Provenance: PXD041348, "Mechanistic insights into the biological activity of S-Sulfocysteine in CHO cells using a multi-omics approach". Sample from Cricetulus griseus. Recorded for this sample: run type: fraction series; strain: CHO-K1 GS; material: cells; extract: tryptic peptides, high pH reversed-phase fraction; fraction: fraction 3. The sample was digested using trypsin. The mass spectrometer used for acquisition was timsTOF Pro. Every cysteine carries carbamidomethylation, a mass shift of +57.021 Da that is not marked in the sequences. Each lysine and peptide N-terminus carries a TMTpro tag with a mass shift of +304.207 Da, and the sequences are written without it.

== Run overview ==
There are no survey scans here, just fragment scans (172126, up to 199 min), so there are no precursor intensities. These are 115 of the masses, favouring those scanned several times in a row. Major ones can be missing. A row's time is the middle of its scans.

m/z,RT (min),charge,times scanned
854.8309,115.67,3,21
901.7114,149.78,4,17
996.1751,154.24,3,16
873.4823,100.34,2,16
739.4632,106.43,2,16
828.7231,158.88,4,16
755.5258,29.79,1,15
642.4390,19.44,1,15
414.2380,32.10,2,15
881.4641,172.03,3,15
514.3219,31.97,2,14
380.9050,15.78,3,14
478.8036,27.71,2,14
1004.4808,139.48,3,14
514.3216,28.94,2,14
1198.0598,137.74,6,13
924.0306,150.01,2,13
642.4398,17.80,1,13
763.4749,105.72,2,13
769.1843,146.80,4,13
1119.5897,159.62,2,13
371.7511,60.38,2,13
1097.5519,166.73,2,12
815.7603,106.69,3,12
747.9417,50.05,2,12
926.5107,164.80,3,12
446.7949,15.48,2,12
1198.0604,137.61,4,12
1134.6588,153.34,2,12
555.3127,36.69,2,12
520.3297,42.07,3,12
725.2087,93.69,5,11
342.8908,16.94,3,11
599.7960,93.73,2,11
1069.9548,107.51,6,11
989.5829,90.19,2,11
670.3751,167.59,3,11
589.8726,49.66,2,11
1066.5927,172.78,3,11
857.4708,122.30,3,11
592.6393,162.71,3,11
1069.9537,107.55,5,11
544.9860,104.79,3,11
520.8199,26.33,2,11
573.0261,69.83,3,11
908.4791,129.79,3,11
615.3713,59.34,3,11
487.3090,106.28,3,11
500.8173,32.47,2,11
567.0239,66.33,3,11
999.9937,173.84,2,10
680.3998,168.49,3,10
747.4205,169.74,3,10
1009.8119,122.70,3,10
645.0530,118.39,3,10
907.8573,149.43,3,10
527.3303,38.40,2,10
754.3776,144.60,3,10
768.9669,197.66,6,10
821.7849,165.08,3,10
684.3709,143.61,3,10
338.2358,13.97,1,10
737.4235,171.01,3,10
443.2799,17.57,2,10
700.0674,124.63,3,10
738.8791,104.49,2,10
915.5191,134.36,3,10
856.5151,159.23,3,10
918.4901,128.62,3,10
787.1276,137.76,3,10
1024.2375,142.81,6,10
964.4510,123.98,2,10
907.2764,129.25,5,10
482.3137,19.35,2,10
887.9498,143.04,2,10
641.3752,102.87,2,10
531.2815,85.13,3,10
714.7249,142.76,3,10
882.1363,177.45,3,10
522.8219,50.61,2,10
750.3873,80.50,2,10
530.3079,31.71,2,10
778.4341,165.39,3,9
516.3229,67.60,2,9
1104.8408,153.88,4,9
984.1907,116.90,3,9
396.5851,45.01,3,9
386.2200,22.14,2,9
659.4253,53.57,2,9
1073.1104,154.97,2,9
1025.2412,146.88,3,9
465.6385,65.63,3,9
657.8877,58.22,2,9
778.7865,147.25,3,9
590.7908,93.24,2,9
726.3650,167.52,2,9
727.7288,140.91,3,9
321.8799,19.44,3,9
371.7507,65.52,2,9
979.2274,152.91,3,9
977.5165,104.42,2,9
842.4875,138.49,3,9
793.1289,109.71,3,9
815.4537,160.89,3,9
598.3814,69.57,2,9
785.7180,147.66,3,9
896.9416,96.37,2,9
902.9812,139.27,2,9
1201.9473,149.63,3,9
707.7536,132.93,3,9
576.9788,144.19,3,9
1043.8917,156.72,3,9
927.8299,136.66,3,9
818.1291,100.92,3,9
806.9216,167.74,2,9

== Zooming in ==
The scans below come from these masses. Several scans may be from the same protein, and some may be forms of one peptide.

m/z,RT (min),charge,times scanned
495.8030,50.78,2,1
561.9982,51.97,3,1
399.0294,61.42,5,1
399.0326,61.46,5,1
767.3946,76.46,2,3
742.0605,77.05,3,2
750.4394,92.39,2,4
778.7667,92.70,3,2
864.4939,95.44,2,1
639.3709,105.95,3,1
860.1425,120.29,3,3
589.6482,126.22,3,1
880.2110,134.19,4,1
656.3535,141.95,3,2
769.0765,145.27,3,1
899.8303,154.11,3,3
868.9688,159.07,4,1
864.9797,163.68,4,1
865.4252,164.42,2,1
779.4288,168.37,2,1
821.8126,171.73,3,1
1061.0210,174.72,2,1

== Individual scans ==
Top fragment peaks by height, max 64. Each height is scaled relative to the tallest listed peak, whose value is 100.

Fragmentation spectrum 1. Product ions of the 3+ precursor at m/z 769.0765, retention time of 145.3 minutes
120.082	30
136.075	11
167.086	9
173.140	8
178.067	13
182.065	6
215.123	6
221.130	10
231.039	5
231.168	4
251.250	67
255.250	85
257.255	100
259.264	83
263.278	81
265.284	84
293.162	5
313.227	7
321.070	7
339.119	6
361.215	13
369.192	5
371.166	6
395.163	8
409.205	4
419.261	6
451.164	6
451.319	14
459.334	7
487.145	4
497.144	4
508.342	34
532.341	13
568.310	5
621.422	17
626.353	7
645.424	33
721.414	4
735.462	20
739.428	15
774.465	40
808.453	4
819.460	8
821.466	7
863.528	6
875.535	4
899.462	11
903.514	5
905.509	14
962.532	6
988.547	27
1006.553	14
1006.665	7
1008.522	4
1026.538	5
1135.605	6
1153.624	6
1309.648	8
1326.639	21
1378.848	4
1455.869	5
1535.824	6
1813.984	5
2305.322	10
Identified fragments:
451.319 → y1 +K
508.342 → y2 +G
621.422 → y3 +L
735.462 → y4 +N
863.528 → y5 +Q
419.261 → b1 +N
532.341 → b2 +L
645.424 → b3 +L
774.465 → b4 +E
905.509 → b5 +M
1006.553 → b6 +T
1153.624 → b7 +F
988.547 → b6-H2O
1135.605 → b7-H2O
120.082 → Imm-F
Peptide call: NLLEMTFECQNLGK
Confidence in the match: 0.99

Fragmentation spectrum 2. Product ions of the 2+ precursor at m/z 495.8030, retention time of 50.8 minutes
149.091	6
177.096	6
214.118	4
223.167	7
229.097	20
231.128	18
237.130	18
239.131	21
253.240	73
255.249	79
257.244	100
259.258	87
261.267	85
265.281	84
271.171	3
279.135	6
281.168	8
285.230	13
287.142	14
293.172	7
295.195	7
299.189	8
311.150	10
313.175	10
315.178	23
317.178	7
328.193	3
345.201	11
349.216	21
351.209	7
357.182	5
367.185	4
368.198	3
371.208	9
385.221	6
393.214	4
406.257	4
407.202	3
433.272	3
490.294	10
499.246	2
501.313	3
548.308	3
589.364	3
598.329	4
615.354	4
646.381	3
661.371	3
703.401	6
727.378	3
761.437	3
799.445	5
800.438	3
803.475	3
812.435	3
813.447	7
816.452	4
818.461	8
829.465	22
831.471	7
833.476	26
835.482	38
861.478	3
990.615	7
Identified fragments:
501.313 → y5
615.354 → y7 +GG
433.272 → b2 +AG
490.294 → b3 +G
589.364 → b4 +V
646.381 → b5 +G
703.401 → b6 +G
328.193 → y3-NH3
385.221 → y4-NH3
598.329 → y7-NH3
Peptide call: AGGVGGLR
Confidence in the match: 0.90

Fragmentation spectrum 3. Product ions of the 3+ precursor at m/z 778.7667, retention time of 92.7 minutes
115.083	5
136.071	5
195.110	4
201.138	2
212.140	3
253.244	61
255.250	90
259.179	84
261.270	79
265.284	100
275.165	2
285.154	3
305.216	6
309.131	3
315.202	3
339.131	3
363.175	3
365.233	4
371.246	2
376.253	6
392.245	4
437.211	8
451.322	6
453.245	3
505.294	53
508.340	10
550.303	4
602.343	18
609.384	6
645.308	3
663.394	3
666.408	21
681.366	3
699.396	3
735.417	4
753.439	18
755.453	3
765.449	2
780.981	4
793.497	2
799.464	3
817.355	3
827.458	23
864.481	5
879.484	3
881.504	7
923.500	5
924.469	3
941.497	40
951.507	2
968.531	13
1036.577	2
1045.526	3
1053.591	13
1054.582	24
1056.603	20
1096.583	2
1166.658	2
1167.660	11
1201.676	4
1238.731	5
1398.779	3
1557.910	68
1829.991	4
Identified fragments:
451.322 → y1 +K
508.340 → y2 +G
609.384 → y3 +T
666.408 → y4 +G
753.439 → y5 +S
881.504 → y6 +Q
968.531 → y7 +S
1096.583 → y8 +Q
1829.991 → y15
376.253 → b1 +A
505.294 → b2 +E
602.343 → b3 +P
699.396 → b4 +P
827.458 → b5 +Q
941.497 → b6 +N
1054.582 → b7 +L
1167.660 → b8 +I
864.481 → y6-NH3
951.507 → y7-NH3
923.500 → b6-H2O
924.469 → b6-NH3
1036.577 → b7-H2O
799.464 → a5
437.211 → int PPQN
453.245 → int PQNL
305.216 → cleaved tag
Peptide call: AEPPQNLIAQSQSGTGK
Confidence in the match: 0.99

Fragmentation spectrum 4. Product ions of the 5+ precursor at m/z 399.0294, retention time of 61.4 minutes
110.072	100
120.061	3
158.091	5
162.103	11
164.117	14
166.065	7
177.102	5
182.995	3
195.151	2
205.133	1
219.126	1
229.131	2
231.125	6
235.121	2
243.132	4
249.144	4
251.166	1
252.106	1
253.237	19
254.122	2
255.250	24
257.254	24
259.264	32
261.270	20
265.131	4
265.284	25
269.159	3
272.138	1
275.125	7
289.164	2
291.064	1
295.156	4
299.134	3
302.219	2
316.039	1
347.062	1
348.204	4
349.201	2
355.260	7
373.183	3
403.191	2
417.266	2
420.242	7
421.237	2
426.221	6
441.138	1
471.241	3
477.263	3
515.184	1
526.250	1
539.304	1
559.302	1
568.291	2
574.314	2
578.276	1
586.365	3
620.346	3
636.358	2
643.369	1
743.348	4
Identified fragments:
289.164 → y2 +NR
426.221 → y3 +H
539.304 → y4 +L
636.358 → y5 +P
420.242 → b1 +D
477.263 → b2 +G
574.314 → b3 +P
158.091 → y1-NH3
272.138 → y2-NH3
348.204 → int PLH
110.072 → Imm-H
Peptide call: DGPPHHVLVVPLHNR
Confidence in the match: 0.99

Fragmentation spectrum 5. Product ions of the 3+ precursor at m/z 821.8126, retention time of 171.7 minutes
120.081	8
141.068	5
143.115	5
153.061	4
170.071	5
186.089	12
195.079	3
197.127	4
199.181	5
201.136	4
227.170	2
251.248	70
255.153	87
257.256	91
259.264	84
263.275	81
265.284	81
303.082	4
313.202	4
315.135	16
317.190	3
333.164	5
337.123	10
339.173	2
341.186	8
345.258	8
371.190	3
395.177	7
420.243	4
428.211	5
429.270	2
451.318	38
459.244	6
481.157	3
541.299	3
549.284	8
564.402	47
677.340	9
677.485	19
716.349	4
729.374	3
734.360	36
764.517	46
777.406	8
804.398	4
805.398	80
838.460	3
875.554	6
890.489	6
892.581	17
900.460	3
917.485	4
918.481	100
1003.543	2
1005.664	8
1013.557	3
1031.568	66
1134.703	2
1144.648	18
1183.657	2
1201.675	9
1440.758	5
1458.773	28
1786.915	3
Identified fragments:
451.318 → y1 +K
564.402 → y2 +L
677.485 → y3 +L
764.517 → y4 +S
892.581 → y5 +Q
1005.664 → y6 +L
1134.703 → y7 +E
420.243 → b1 +D
549.284 → b2 +E
677.340 → b3 +Q
734.360 → b4 +G
805.398 → b5 +A
918.481 → b6 +L
1031.568 → b7 +L
1144.648 → b8 +L
1201.675 → b9 +G
1458.773 → b11 +QE
875.554 → y5-NH3
716.349 → b4-H2O
1013.557 → b7-H2O
1183.657 → b9-H2O
1440.758 → b11-H2O
777.406 → a5
890.489 → a6
371.190 → int QEL
428.211 → int LGQE
Peptide call: DEQGALLLGQELQSLLK
Confidence in the match: 0.99

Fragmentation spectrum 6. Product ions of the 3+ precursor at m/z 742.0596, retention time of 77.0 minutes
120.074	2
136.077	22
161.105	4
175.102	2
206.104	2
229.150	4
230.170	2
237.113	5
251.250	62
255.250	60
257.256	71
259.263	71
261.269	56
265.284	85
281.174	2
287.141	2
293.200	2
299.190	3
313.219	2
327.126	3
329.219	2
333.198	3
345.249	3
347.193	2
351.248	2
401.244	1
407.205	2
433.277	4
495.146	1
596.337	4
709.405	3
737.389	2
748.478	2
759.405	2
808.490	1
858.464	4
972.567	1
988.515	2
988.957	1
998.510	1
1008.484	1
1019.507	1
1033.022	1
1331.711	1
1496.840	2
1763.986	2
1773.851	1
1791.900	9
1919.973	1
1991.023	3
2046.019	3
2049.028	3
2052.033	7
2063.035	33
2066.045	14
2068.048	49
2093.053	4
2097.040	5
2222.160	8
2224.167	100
Identified fragments:
709.405 → y3 +EEK
1791.900 → y11
433.277 → b1 +Q
596.337 → b2 +Y
759.405 → b3 +Y
858.464 → b4 +V
1773.851 → b11
2224.167 → precursor
136.077 → Imm-Y
Peptide call: QYYVLCNNREEK
Confidence in the match: 0.90

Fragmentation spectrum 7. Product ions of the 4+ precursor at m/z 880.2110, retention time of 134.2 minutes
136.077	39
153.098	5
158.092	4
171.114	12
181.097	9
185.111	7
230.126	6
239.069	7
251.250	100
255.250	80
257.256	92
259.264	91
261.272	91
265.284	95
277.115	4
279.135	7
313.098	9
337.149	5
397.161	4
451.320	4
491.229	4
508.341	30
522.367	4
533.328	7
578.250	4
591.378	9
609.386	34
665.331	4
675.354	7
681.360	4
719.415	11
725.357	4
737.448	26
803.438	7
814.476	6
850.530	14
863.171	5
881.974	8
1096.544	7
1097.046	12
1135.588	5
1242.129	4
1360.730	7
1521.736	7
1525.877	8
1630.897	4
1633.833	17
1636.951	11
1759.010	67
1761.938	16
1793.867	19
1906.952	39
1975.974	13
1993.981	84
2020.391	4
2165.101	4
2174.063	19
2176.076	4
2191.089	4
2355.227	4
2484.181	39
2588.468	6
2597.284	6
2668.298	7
Identified fragments:
451.320 → y1 +K
508.341 → y2 +G
609.386 → y3 +T
737.448 → y4 +Q
850.530 → y5 +L
533.328 → b2 +VE
1360.730 → b9
1633.833 → b11 +CL
1793.867 → b12 +C
1906.952 → b13 +L
1993.981 → b14 +S
1096.544 → b16++ +PT
2484.181 → b18 +YE
2597.284 → b19 +L
2668.298 → b20 +A
591.378 → y3-H2O
1975.974 → b14-H2O
2174.063 → b16-H2O
136.077 → Imm-Y
1097.046 → b16++ isotope
Peptide call: VEPADRYPQCLCLSPTYELALQTGK
Confidence in the match: 0.99

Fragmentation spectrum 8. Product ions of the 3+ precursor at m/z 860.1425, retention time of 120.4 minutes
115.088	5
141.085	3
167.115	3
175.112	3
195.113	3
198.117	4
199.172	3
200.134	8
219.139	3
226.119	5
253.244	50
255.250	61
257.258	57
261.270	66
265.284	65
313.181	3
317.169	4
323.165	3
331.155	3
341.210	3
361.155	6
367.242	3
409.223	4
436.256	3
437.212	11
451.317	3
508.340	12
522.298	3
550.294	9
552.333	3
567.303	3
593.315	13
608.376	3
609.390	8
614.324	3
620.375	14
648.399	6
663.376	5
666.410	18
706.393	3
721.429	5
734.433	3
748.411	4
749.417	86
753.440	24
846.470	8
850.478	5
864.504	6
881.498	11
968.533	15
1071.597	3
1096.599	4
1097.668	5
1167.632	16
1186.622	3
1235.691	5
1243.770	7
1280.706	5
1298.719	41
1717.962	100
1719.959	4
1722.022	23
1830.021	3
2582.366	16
Against scan 3, this peptide measures about 244.13 Da heavier. Shared peaks include scan 3's y2, y3, y4, y5, y6, y7, y8 and y15. Moved by the same mass: that scan's b1 to 620.375 (b3 here), b2 to 749.417 (b4 here), b3 to 846.470 (b5 here), b5 to 1071.597 (b7 here), b7 to 1298.719 (b9 here).
Identified fragments:
451.317 → y1 +K
508.340 → y2 +G
609.390 → y3 +T
666.410 → y4 +G
753.440 → y5 +S
881.498 → y6 +Q
968.533 → y7 +S
1096.599 → y8 +Q
1167.632 → y9 +A
1280.706 → y10 +I
1830.021 → y15
436.256 → b1 +M
620.375 → b3 +LA
749.417 → b4 +E
846.470 → b5 +P
1071.597 → b7 +PQ
1298.719 → b9 +NL
648.399 → y4-H2O
437.212 → int PPQN
550.294 → int PPQNL
Peptide call: MLAEPPQNLIAQSQSGTGK
Confidence in the match: 0.99

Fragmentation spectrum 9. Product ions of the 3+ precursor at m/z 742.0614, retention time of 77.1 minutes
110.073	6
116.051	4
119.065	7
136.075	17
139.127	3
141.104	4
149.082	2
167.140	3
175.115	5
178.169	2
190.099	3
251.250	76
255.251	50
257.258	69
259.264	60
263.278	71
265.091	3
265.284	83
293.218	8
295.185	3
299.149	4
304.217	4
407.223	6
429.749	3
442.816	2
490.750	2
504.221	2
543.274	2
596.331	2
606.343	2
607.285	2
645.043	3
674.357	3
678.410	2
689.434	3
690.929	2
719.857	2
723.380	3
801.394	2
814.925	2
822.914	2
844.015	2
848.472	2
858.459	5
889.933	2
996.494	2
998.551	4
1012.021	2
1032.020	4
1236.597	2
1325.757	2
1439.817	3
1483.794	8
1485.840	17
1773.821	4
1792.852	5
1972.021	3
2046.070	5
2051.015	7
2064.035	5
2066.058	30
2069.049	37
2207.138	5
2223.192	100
Same precursor as scan 6 and at about the same time. Recurring here: that scan's b2, b4 and b11.
Identified fragments:
814.925 → y10++
596.331 → b2 +QY
858.459 → b4 +YV
822.914 → b10++
1773.821 → b11 +E
848.472 → y4-NH3
1236.597 → y7-NH3
136.075 → Imm-Y
Peptide call: QYYVLCNNREEK
Confidence in the match: 0.90

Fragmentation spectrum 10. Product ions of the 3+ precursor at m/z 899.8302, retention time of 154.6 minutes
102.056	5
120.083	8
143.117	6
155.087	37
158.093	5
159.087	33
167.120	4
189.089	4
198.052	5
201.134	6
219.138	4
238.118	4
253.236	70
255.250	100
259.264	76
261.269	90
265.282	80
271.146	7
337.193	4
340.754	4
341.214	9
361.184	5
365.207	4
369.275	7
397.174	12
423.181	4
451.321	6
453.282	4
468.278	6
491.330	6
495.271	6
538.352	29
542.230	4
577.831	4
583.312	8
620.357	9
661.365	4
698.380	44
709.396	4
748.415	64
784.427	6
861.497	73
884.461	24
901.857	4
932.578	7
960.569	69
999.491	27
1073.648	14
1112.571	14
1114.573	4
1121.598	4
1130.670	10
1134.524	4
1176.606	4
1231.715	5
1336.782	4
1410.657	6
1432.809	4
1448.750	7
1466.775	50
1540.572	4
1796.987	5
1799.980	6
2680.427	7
Identified fragments:
451.321 → y1 +K
538.352 → y2 +S
698.380 → y3 +C
884.461 → y4 +W
999.491 → y5 +D
1112.571 → y6 +L
1466.775 → y10
620.357 → b3 +VSE
748.415 → b4 +Q
861.497 → b5 +I
960.569 → b6 +V
1073.648 → b7 +I
1130.670 → b8 +G
1231.715 → b9 +T
1448.750 → y10-H2O
1796.987 → b15-NH3
932.578 → a6
468.278 → int PGTVL
583.312 → int PGTVLD
102.056 → Imm-E
Peptide call: VSEQIVIGTPGTVLDWCSK
Confidence in the match: 0.99

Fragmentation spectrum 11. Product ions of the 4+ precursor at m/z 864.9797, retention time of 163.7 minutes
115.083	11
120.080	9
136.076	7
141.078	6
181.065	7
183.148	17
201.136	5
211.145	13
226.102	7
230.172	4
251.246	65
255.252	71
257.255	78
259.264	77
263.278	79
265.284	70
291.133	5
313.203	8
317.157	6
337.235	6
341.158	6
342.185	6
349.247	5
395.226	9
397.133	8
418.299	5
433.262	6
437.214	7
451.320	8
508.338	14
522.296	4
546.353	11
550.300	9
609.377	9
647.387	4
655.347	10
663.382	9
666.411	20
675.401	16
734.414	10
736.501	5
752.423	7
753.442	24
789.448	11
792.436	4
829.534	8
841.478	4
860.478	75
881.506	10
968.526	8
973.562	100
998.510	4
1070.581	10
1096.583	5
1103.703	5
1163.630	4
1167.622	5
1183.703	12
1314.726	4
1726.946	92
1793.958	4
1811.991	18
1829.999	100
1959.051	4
Against scan 8, the neutral mass is about 878.48 Da heavier. Recurring here: scan 8's y3, y4, y5, y6, y7, y8, y9 and y15. Moved by the same mass: that scan's b1 to 1314.726 (b9 here).
Identified fragments:
451.320 → y1 +K
508.338 → y2 +G
609.377 → y3 +T
666.411 → y4 +G
753.442 → y5 +S
881.506 → y6 +Q
968.526 → y7 +S
1096.583 → y8 +Q
1167.622 → y9 +A
1829.999 → y15
1959.051 → y16 +E
418.299 → b1 +I
546.353 → b2 +Q
675.401 → b3 +E
789.448 → b4 +N
860.478 → b5 +A
973.562 → b6 +L
1183.703 → b8 +PL
1314.726 → b9 +M
1811.991 → y15-H2O
342.185 → int PLM
437.214 → int PPQN
550.300 → int PPQNL
655.347 → int PLMLAE
663.382 → int PPQNLI
Peptide call: IQENALPLMLAEPPQNLIAQSQSGTGK
Confidence in the match: 0.99

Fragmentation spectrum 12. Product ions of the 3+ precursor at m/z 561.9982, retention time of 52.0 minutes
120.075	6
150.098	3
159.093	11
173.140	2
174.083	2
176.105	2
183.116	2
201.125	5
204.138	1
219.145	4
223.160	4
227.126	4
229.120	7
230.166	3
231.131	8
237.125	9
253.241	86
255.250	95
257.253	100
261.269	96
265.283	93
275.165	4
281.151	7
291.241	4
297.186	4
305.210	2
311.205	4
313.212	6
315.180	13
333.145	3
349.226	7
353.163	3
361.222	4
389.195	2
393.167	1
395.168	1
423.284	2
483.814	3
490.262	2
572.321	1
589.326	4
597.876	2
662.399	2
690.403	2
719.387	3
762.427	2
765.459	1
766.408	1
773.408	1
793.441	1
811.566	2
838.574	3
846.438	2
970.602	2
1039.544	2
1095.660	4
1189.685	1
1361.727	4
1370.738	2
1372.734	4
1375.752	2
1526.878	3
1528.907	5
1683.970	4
Identified fragments:
361.222 → y3 +VSR
490.262 → y4 +E
589.326 → y5 +V
846.438 → y7 +QE
838.574 → b2 +TK
483.814 → b3++ +Q
1095.660 → b4 +E
597.876 → b5++ +V
662.399 → b6++ +E
237.125 → y4-NH3++
Peptide call: TKQEVEVSR
Confidence in the match: 0.90

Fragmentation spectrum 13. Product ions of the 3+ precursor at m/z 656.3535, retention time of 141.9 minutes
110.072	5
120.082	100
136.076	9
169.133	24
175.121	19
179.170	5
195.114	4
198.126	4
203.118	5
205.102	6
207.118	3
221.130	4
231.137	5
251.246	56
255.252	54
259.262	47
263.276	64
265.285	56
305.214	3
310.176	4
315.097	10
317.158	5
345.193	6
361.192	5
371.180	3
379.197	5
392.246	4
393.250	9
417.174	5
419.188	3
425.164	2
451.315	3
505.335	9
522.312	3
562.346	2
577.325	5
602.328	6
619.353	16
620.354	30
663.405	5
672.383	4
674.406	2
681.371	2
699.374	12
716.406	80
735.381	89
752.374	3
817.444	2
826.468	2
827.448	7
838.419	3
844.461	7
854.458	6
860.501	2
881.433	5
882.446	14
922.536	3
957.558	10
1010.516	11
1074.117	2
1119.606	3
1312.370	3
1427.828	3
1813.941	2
Identified fragments:
175.121 → y1 +R
522.312 → y4 +VTF
619.353 → y5 +P
310.176 → y5++
716.406 → y6 +P
844.461 → y7 +Q
957.558 → y8 +L
392.246 → b1 +S
505.335 → b2 +L
620.354 → b3 +D
735.381 → b4 +D
882.446 → b5 +F
1010.516 → b6 +Q
203.118 → y3-H2O++
602.328 → y5-NH3
699.374 → y6-NH3
826.468 → y7-H2O
827.448 → y7-NH3
854.458 → a5
195.114 → int PP
120.082 → Imm-F
305.214 → cleaved tag
Peptide call: SLDDFQLQPPVTFR
Confidence in the match: 0.99

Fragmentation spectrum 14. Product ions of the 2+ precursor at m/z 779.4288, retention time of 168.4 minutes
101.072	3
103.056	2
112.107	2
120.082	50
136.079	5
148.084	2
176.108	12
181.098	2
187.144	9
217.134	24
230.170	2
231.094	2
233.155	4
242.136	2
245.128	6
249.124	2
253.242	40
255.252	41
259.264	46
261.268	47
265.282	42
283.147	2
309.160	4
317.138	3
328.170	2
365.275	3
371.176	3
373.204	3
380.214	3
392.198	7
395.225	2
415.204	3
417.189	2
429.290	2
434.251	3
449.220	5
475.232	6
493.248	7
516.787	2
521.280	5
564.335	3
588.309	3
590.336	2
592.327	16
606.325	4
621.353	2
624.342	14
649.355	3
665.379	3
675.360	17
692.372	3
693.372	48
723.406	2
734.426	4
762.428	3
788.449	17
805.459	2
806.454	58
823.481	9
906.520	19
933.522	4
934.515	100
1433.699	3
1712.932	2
Identified fragments:
380.214 → y3 +FTL
624.342 → y5 +PF
434.251 → b1 +E
521.280 → b2 +S
592.327 → b3 +A
693.372 → b4 +T
806.454 → b5 +L
934.515 → b6 +Q
606.325 → y5-H2O
675.360 → b4-H2O
788.449 → b5-H2O
564.335 → a3
665.379 → a4
906.520 → a6
217.134 → int PF-CO
245.128 → int PF
249.124 → int FT
373.204 → int SATL
392.198 → int PFF
101.072 → Imm-Q
120.082 → Imm-F
Peptide call: ESATLQPFFTL
Confidence in the match: 0.99

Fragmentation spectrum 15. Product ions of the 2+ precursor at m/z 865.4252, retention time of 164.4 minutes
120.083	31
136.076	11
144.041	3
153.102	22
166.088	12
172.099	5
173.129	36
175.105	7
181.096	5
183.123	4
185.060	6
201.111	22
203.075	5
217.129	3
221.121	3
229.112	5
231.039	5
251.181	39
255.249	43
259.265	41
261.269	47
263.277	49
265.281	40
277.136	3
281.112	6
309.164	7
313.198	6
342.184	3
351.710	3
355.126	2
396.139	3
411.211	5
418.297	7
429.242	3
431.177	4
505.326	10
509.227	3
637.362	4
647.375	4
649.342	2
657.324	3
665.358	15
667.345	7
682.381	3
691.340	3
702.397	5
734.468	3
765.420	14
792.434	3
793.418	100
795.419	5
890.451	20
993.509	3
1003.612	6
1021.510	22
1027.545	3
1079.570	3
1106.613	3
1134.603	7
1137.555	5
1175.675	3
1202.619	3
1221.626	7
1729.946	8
Identified fragments:
166.088 → y1 +F
281.112 → y2 +D
396.139 → y3 +D
509.227 → y4 +L
418.297 → b1 +L
505.326 → b2 +S
665.358 → b3 +C
793.418 → b4 +Q
1021.510 → b6 +PM
1134.603 → b7 +L
1221.626 → b8 +S
637.362 → a3
765.420 → a4
993.509 → a6
342.184 → int PML
431.177 → int SLDD
657.324 → int PMLSLD
Peptide call: LSCQPMLSLDDF
Confidence in the match: 0.99

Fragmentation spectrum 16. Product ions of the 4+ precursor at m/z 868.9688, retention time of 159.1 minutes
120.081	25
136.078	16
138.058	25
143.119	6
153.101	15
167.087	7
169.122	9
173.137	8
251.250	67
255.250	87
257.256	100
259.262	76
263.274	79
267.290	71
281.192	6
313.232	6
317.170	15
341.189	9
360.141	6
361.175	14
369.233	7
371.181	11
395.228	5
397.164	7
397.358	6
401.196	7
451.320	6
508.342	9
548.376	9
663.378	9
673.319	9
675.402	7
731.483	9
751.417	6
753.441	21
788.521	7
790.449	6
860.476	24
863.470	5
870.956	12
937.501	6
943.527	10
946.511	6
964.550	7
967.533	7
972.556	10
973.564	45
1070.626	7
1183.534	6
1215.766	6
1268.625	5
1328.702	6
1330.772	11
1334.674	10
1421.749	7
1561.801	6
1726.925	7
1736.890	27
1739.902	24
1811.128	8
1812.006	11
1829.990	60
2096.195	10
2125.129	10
Relative to scan 11, the neutral mass is about 15.96 Da heavier. Shared peaks include scan 11's b3, b5, b6, y1, y2, y5 and y15.
Identified fragments:
451.320 → y1 +K
508.342 → y2 +G
753.441 → y5 +SGT
1829.990 → y15
675.402 → b3 +IQE
860.476 → b5 +NA
973.564 → b6 +L
1070.626 → b7 +P
1812.006 → y15-H2O
2125.129 → y18-H2O
Peptide call: IQENALPLM(+15.99)LAEPPQNLIAQSQSGTGK
Confidence in the match: 0.90

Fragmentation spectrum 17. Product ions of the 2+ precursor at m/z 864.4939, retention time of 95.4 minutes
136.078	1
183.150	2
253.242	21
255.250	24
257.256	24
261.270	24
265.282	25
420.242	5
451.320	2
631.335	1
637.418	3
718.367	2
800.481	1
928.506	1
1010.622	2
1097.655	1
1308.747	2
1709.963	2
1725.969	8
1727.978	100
Identified fragments:
451.320 → y1 +K
637.418 → y3 +SV
800.481 → y4 +Y
1010.622 → y6 +PL
1097.655 → y7 +S
1308.747 → y9 +PN
420.242 → b1 +D
631.335 → b3 +PN
718.367 → b4 +S
928.506 → b6 +PL
1727.978 → precursor
136.078 → Imm-Y
Peptide call: DPNSPLYSVK
Confidence in the match: 0.90

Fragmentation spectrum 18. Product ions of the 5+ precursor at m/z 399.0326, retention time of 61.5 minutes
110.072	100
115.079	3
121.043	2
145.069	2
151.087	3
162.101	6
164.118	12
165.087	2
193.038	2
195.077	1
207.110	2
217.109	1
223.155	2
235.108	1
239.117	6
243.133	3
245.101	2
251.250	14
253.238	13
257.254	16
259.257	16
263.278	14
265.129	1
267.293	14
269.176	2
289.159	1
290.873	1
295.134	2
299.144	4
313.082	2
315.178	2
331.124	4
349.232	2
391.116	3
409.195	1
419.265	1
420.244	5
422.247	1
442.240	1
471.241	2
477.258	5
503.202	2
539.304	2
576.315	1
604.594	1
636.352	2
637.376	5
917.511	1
The same precursor as scan 4 and at about the same time. Shared peaks include that scan's b2, y2, y4 and y5.
Identified fragments:
289.159 → y2 +NR
539.304 → y4 +LH
636.352 → y5 +P
477.258 → b2 +DG
409.195 → y3-NH3
471.241 → int PHHV
110.072 → Imm-H
Peptide call: DGPPHHVLVVPLHNR
Confidence in the match: 0.90

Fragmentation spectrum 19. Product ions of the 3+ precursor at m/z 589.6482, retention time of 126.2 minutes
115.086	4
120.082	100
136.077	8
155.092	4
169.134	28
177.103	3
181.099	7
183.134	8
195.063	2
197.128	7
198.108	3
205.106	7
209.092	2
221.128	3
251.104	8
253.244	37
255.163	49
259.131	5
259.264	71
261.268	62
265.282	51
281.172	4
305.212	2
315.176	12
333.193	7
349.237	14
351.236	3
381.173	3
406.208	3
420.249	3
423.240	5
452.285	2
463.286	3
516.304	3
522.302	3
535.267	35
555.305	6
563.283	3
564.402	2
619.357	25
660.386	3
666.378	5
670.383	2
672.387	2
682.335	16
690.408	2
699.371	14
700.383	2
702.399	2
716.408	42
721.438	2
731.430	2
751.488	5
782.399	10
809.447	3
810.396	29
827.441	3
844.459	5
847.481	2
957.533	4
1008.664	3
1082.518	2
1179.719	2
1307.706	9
Compared with scan 13, this peptide measures about 200.12 Da lighter. Shared peaks include that scan's y4, y5, y6 and y7. Moved by the same mass: that scan's b3 to 420.249 (b1 here), b4 to 535.267 (b2 here), b5 to 682.335 (b3 here), b6 to 810.396 (b4 here).
Identified fragments:
423.240 → y3 +TFR
522.302 → y4 +V
619.357 → y5 +P
716.408 → y6 +P
844.459 → y7 +Q
957.533 → y8 +L
420.249 → b1 +D
535.267 → b2 +D
682.335 → b3 +F
810.396 → b4 +Q
406.208 → y3-NH3
699.371 → y6-NH3
827.441 → y7-NH3
782.399 → a4
120.082 → Imm-F
305.212 → cleaved tag
Peptide call: DDFQLQPPVTFR
Confidence in the match: 0.99

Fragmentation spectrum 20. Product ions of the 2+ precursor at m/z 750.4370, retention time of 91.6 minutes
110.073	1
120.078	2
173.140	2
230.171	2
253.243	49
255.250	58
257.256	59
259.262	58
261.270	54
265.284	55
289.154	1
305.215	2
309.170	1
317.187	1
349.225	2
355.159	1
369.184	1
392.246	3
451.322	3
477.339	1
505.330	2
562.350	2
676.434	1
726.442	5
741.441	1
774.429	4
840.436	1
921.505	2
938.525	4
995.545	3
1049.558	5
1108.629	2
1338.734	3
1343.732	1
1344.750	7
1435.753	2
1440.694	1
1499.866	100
Identified fragments:
451.322 → y1 +K
726.442 → y3 +FQ
938.525 → y5 +PD
995.545 → y6 +G
1108.629 → y7 +I
392.246 → b1 +S
505.330 → b2 +I
562.350 → b3 +G
774.429 → b5 +PD
921.505 → b6 +F
1049.558 → b7 +Q
477.339 → a2
1499.866 → precursor
305.215 → cleaved tag
Peptide call: SIGPDFQK
Confidence in the match: 0.85

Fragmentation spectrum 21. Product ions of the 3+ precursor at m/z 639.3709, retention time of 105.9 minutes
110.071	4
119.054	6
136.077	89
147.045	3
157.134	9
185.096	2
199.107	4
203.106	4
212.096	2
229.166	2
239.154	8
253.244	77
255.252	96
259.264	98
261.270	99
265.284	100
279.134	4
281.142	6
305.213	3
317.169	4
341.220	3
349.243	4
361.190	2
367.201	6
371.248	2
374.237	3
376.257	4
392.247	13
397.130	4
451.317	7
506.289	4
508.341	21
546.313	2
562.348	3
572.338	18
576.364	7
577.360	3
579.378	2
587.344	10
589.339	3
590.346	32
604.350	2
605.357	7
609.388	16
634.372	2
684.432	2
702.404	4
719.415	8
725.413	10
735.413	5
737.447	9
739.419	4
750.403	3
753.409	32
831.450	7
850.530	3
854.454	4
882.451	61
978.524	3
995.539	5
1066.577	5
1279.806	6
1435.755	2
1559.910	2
Against scan 7, the neutral mass is about 1601.72 Da lighter. Shared peaks include that scan's y1, y2, y3, y4 and y5. Moved by the same mass: that scan's b14 to 392.247 (b1 here), b18 to 882.451 (b5 here), b19 to 995.539 (b6 here), b20 to 1066.577 (b7 here).
Identified fragments:
451.317 → y1 +K
508.341 → y2 +G
609.388 → y3 +T
737.447 → y4 +Q
850.530 → y5 +L
392.247 → b1 +S
590.346 → b3 +PT
753.409 → b4 +Y
882.451 → b5 +E
995.539 → b6 +L
1066.577 → b7 +A
572.338 → b3-H2O
562.348 → a3
725.413 → a4
854.454 → a5
136.077 → Imm-Y
305.213 → cleaved tag
Peptide call: SPTYELALQTGK
Confidence in the match: 0.99

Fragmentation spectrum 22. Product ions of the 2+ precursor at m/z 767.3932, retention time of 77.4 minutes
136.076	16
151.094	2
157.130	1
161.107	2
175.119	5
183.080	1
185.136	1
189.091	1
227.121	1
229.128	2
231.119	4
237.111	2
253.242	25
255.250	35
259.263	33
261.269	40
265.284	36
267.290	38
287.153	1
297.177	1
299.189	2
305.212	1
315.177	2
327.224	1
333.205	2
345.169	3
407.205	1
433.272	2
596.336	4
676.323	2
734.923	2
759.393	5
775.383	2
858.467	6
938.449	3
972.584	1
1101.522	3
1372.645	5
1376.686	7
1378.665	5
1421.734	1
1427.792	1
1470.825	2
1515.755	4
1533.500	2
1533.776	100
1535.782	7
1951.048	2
Relative to scan 6, the neutral mass is about 690.39 Da lighter. The peaks in common include scan 6's b1, b2, b3 and b4. Shifted by that mass: that scan's y11 to 1101.522 (y8 here).
Identified fragments:
175.119 → y1 +R
676.323 → y5
775.383 → y6 +V
938.449 → y7 +Y
1101.522 → y8 +Y
433.272 → b1 +Q
596.336 → b2 +Y
759.393 → b3 +Y
858.467 → b4 +V
1533.776 → precursor
136.076 → Imm-Y
305.212 → cleaved tag
Peptide call: QYYVLCNNR
Confidence in the match: 0.90

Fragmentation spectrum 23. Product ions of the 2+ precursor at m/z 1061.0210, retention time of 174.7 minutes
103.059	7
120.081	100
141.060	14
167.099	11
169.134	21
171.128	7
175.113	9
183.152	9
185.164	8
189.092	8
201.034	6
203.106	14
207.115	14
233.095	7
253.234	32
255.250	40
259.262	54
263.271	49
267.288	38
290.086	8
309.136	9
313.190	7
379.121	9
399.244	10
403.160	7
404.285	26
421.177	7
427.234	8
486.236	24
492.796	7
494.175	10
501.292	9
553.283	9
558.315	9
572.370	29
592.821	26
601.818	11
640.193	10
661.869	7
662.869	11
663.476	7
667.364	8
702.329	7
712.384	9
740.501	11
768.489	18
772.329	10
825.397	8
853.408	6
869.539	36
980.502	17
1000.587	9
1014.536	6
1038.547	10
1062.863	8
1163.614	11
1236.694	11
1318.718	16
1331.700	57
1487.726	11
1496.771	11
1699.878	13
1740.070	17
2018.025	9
Identified fragments:
421.177 → y3 +CEL
772.329 → y6 +FFG
404.285 → b1 +V
572.370 → b3 +PA
768.489 → b5 +PV
869.539 → b6 +T
1000.587 → b7 +M
1496.771 → b11
403.160 → y3-H2O
1331.700 → b10-H2O
740.501 → a5
120.081 → Imm-F
Peptide call: VPAPVTMDSFFFGCEL
Confidence in the match: 0.99

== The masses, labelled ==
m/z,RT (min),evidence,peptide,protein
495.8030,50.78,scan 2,AGGVGGLR,Npm3
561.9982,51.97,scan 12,TKQEVEVSR,Kelch-like protein 36 (A0A061IES5)
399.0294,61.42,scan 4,DGPPHHVLVVPLHNR,Tsr1
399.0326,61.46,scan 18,DGPPHHVLVVPLHNR,Tsr1
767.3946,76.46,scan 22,QYYVLCNNR,RNA helicase (G3IG25)
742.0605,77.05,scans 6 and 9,QYYVLCNNREEK,RNA helicase (G3IG25)
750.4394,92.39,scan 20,SIGPDFQK,Calponin (A0A061HZQ6)
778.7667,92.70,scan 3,AEPPQNLIAQSQSGTGK,RNA helicase (G3IG25)
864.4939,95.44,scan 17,DPNSPLYSVK,RNA helicase (G3IG25)
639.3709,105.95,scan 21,SPTYELALQTGK,RNA helicase (G3IG25)
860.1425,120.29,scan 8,MLAEPPQNLIAQSQSGTGK,RNA helicase (G3IG25)
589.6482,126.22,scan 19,DDFQLQPPVTFR,Npm3
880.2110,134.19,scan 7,VEPADRYPQCLCLSPTYELALQTGK,RNA helicase (G3IG25)
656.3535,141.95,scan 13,SLDDFQLQPPVTFR,Npm3
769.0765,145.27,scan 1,NLLEMTFECQNLGK,Dennd5b
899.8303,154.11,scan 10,VSEQIVIGTPGTVLDWCSK,RNA helicase (G3IG25)
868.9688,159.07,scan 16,IQENALPLM(+15.99)LAEPPQNLIAQSQSGTGK,a variant or close relative of RNA helicase (G3IG25)
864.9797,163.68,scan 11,IQENALPLMLAEPPQNLIAQSQSGTGK,a variant or close relative of RNA helicase (G3IG25)
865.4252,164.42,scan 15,LSCQPMLSLDDF,Npm3
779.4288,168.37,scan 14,ESATLQPFFTL,Kelch-like protein 36 (A0A061IES5)
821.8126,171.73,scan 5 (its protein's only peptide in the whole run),DEQGALLLGQELQSLLK,High mobility group protein 2-like 1 (A0A061I8V6) (rests on one peptide)
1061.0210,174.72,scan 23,VPAPVTMDSFFFGCEL,Npm3

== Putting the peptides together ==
- Scans 2, 13, 15, 19 and 23: 5 peptides of Nucleoplasmin-3 (Npm3, A0A8C2M291). These scans cover residues 20-43 and 103-123 of its 175 residues.
- Scans 3, 6, 7, 8, 9, 10, 11, 16, 17, 21 and 22: 9 peptides of RNA helicase (LOC100766941, G3IG25) or of its close relatives.
- Scans 12 and 14: 2 peptides of Kelch-like protein 36 (H671_3g8749, A0A061IES5). These scans cover residues 1284-1294 and 1326-1334 of its 1461 residues.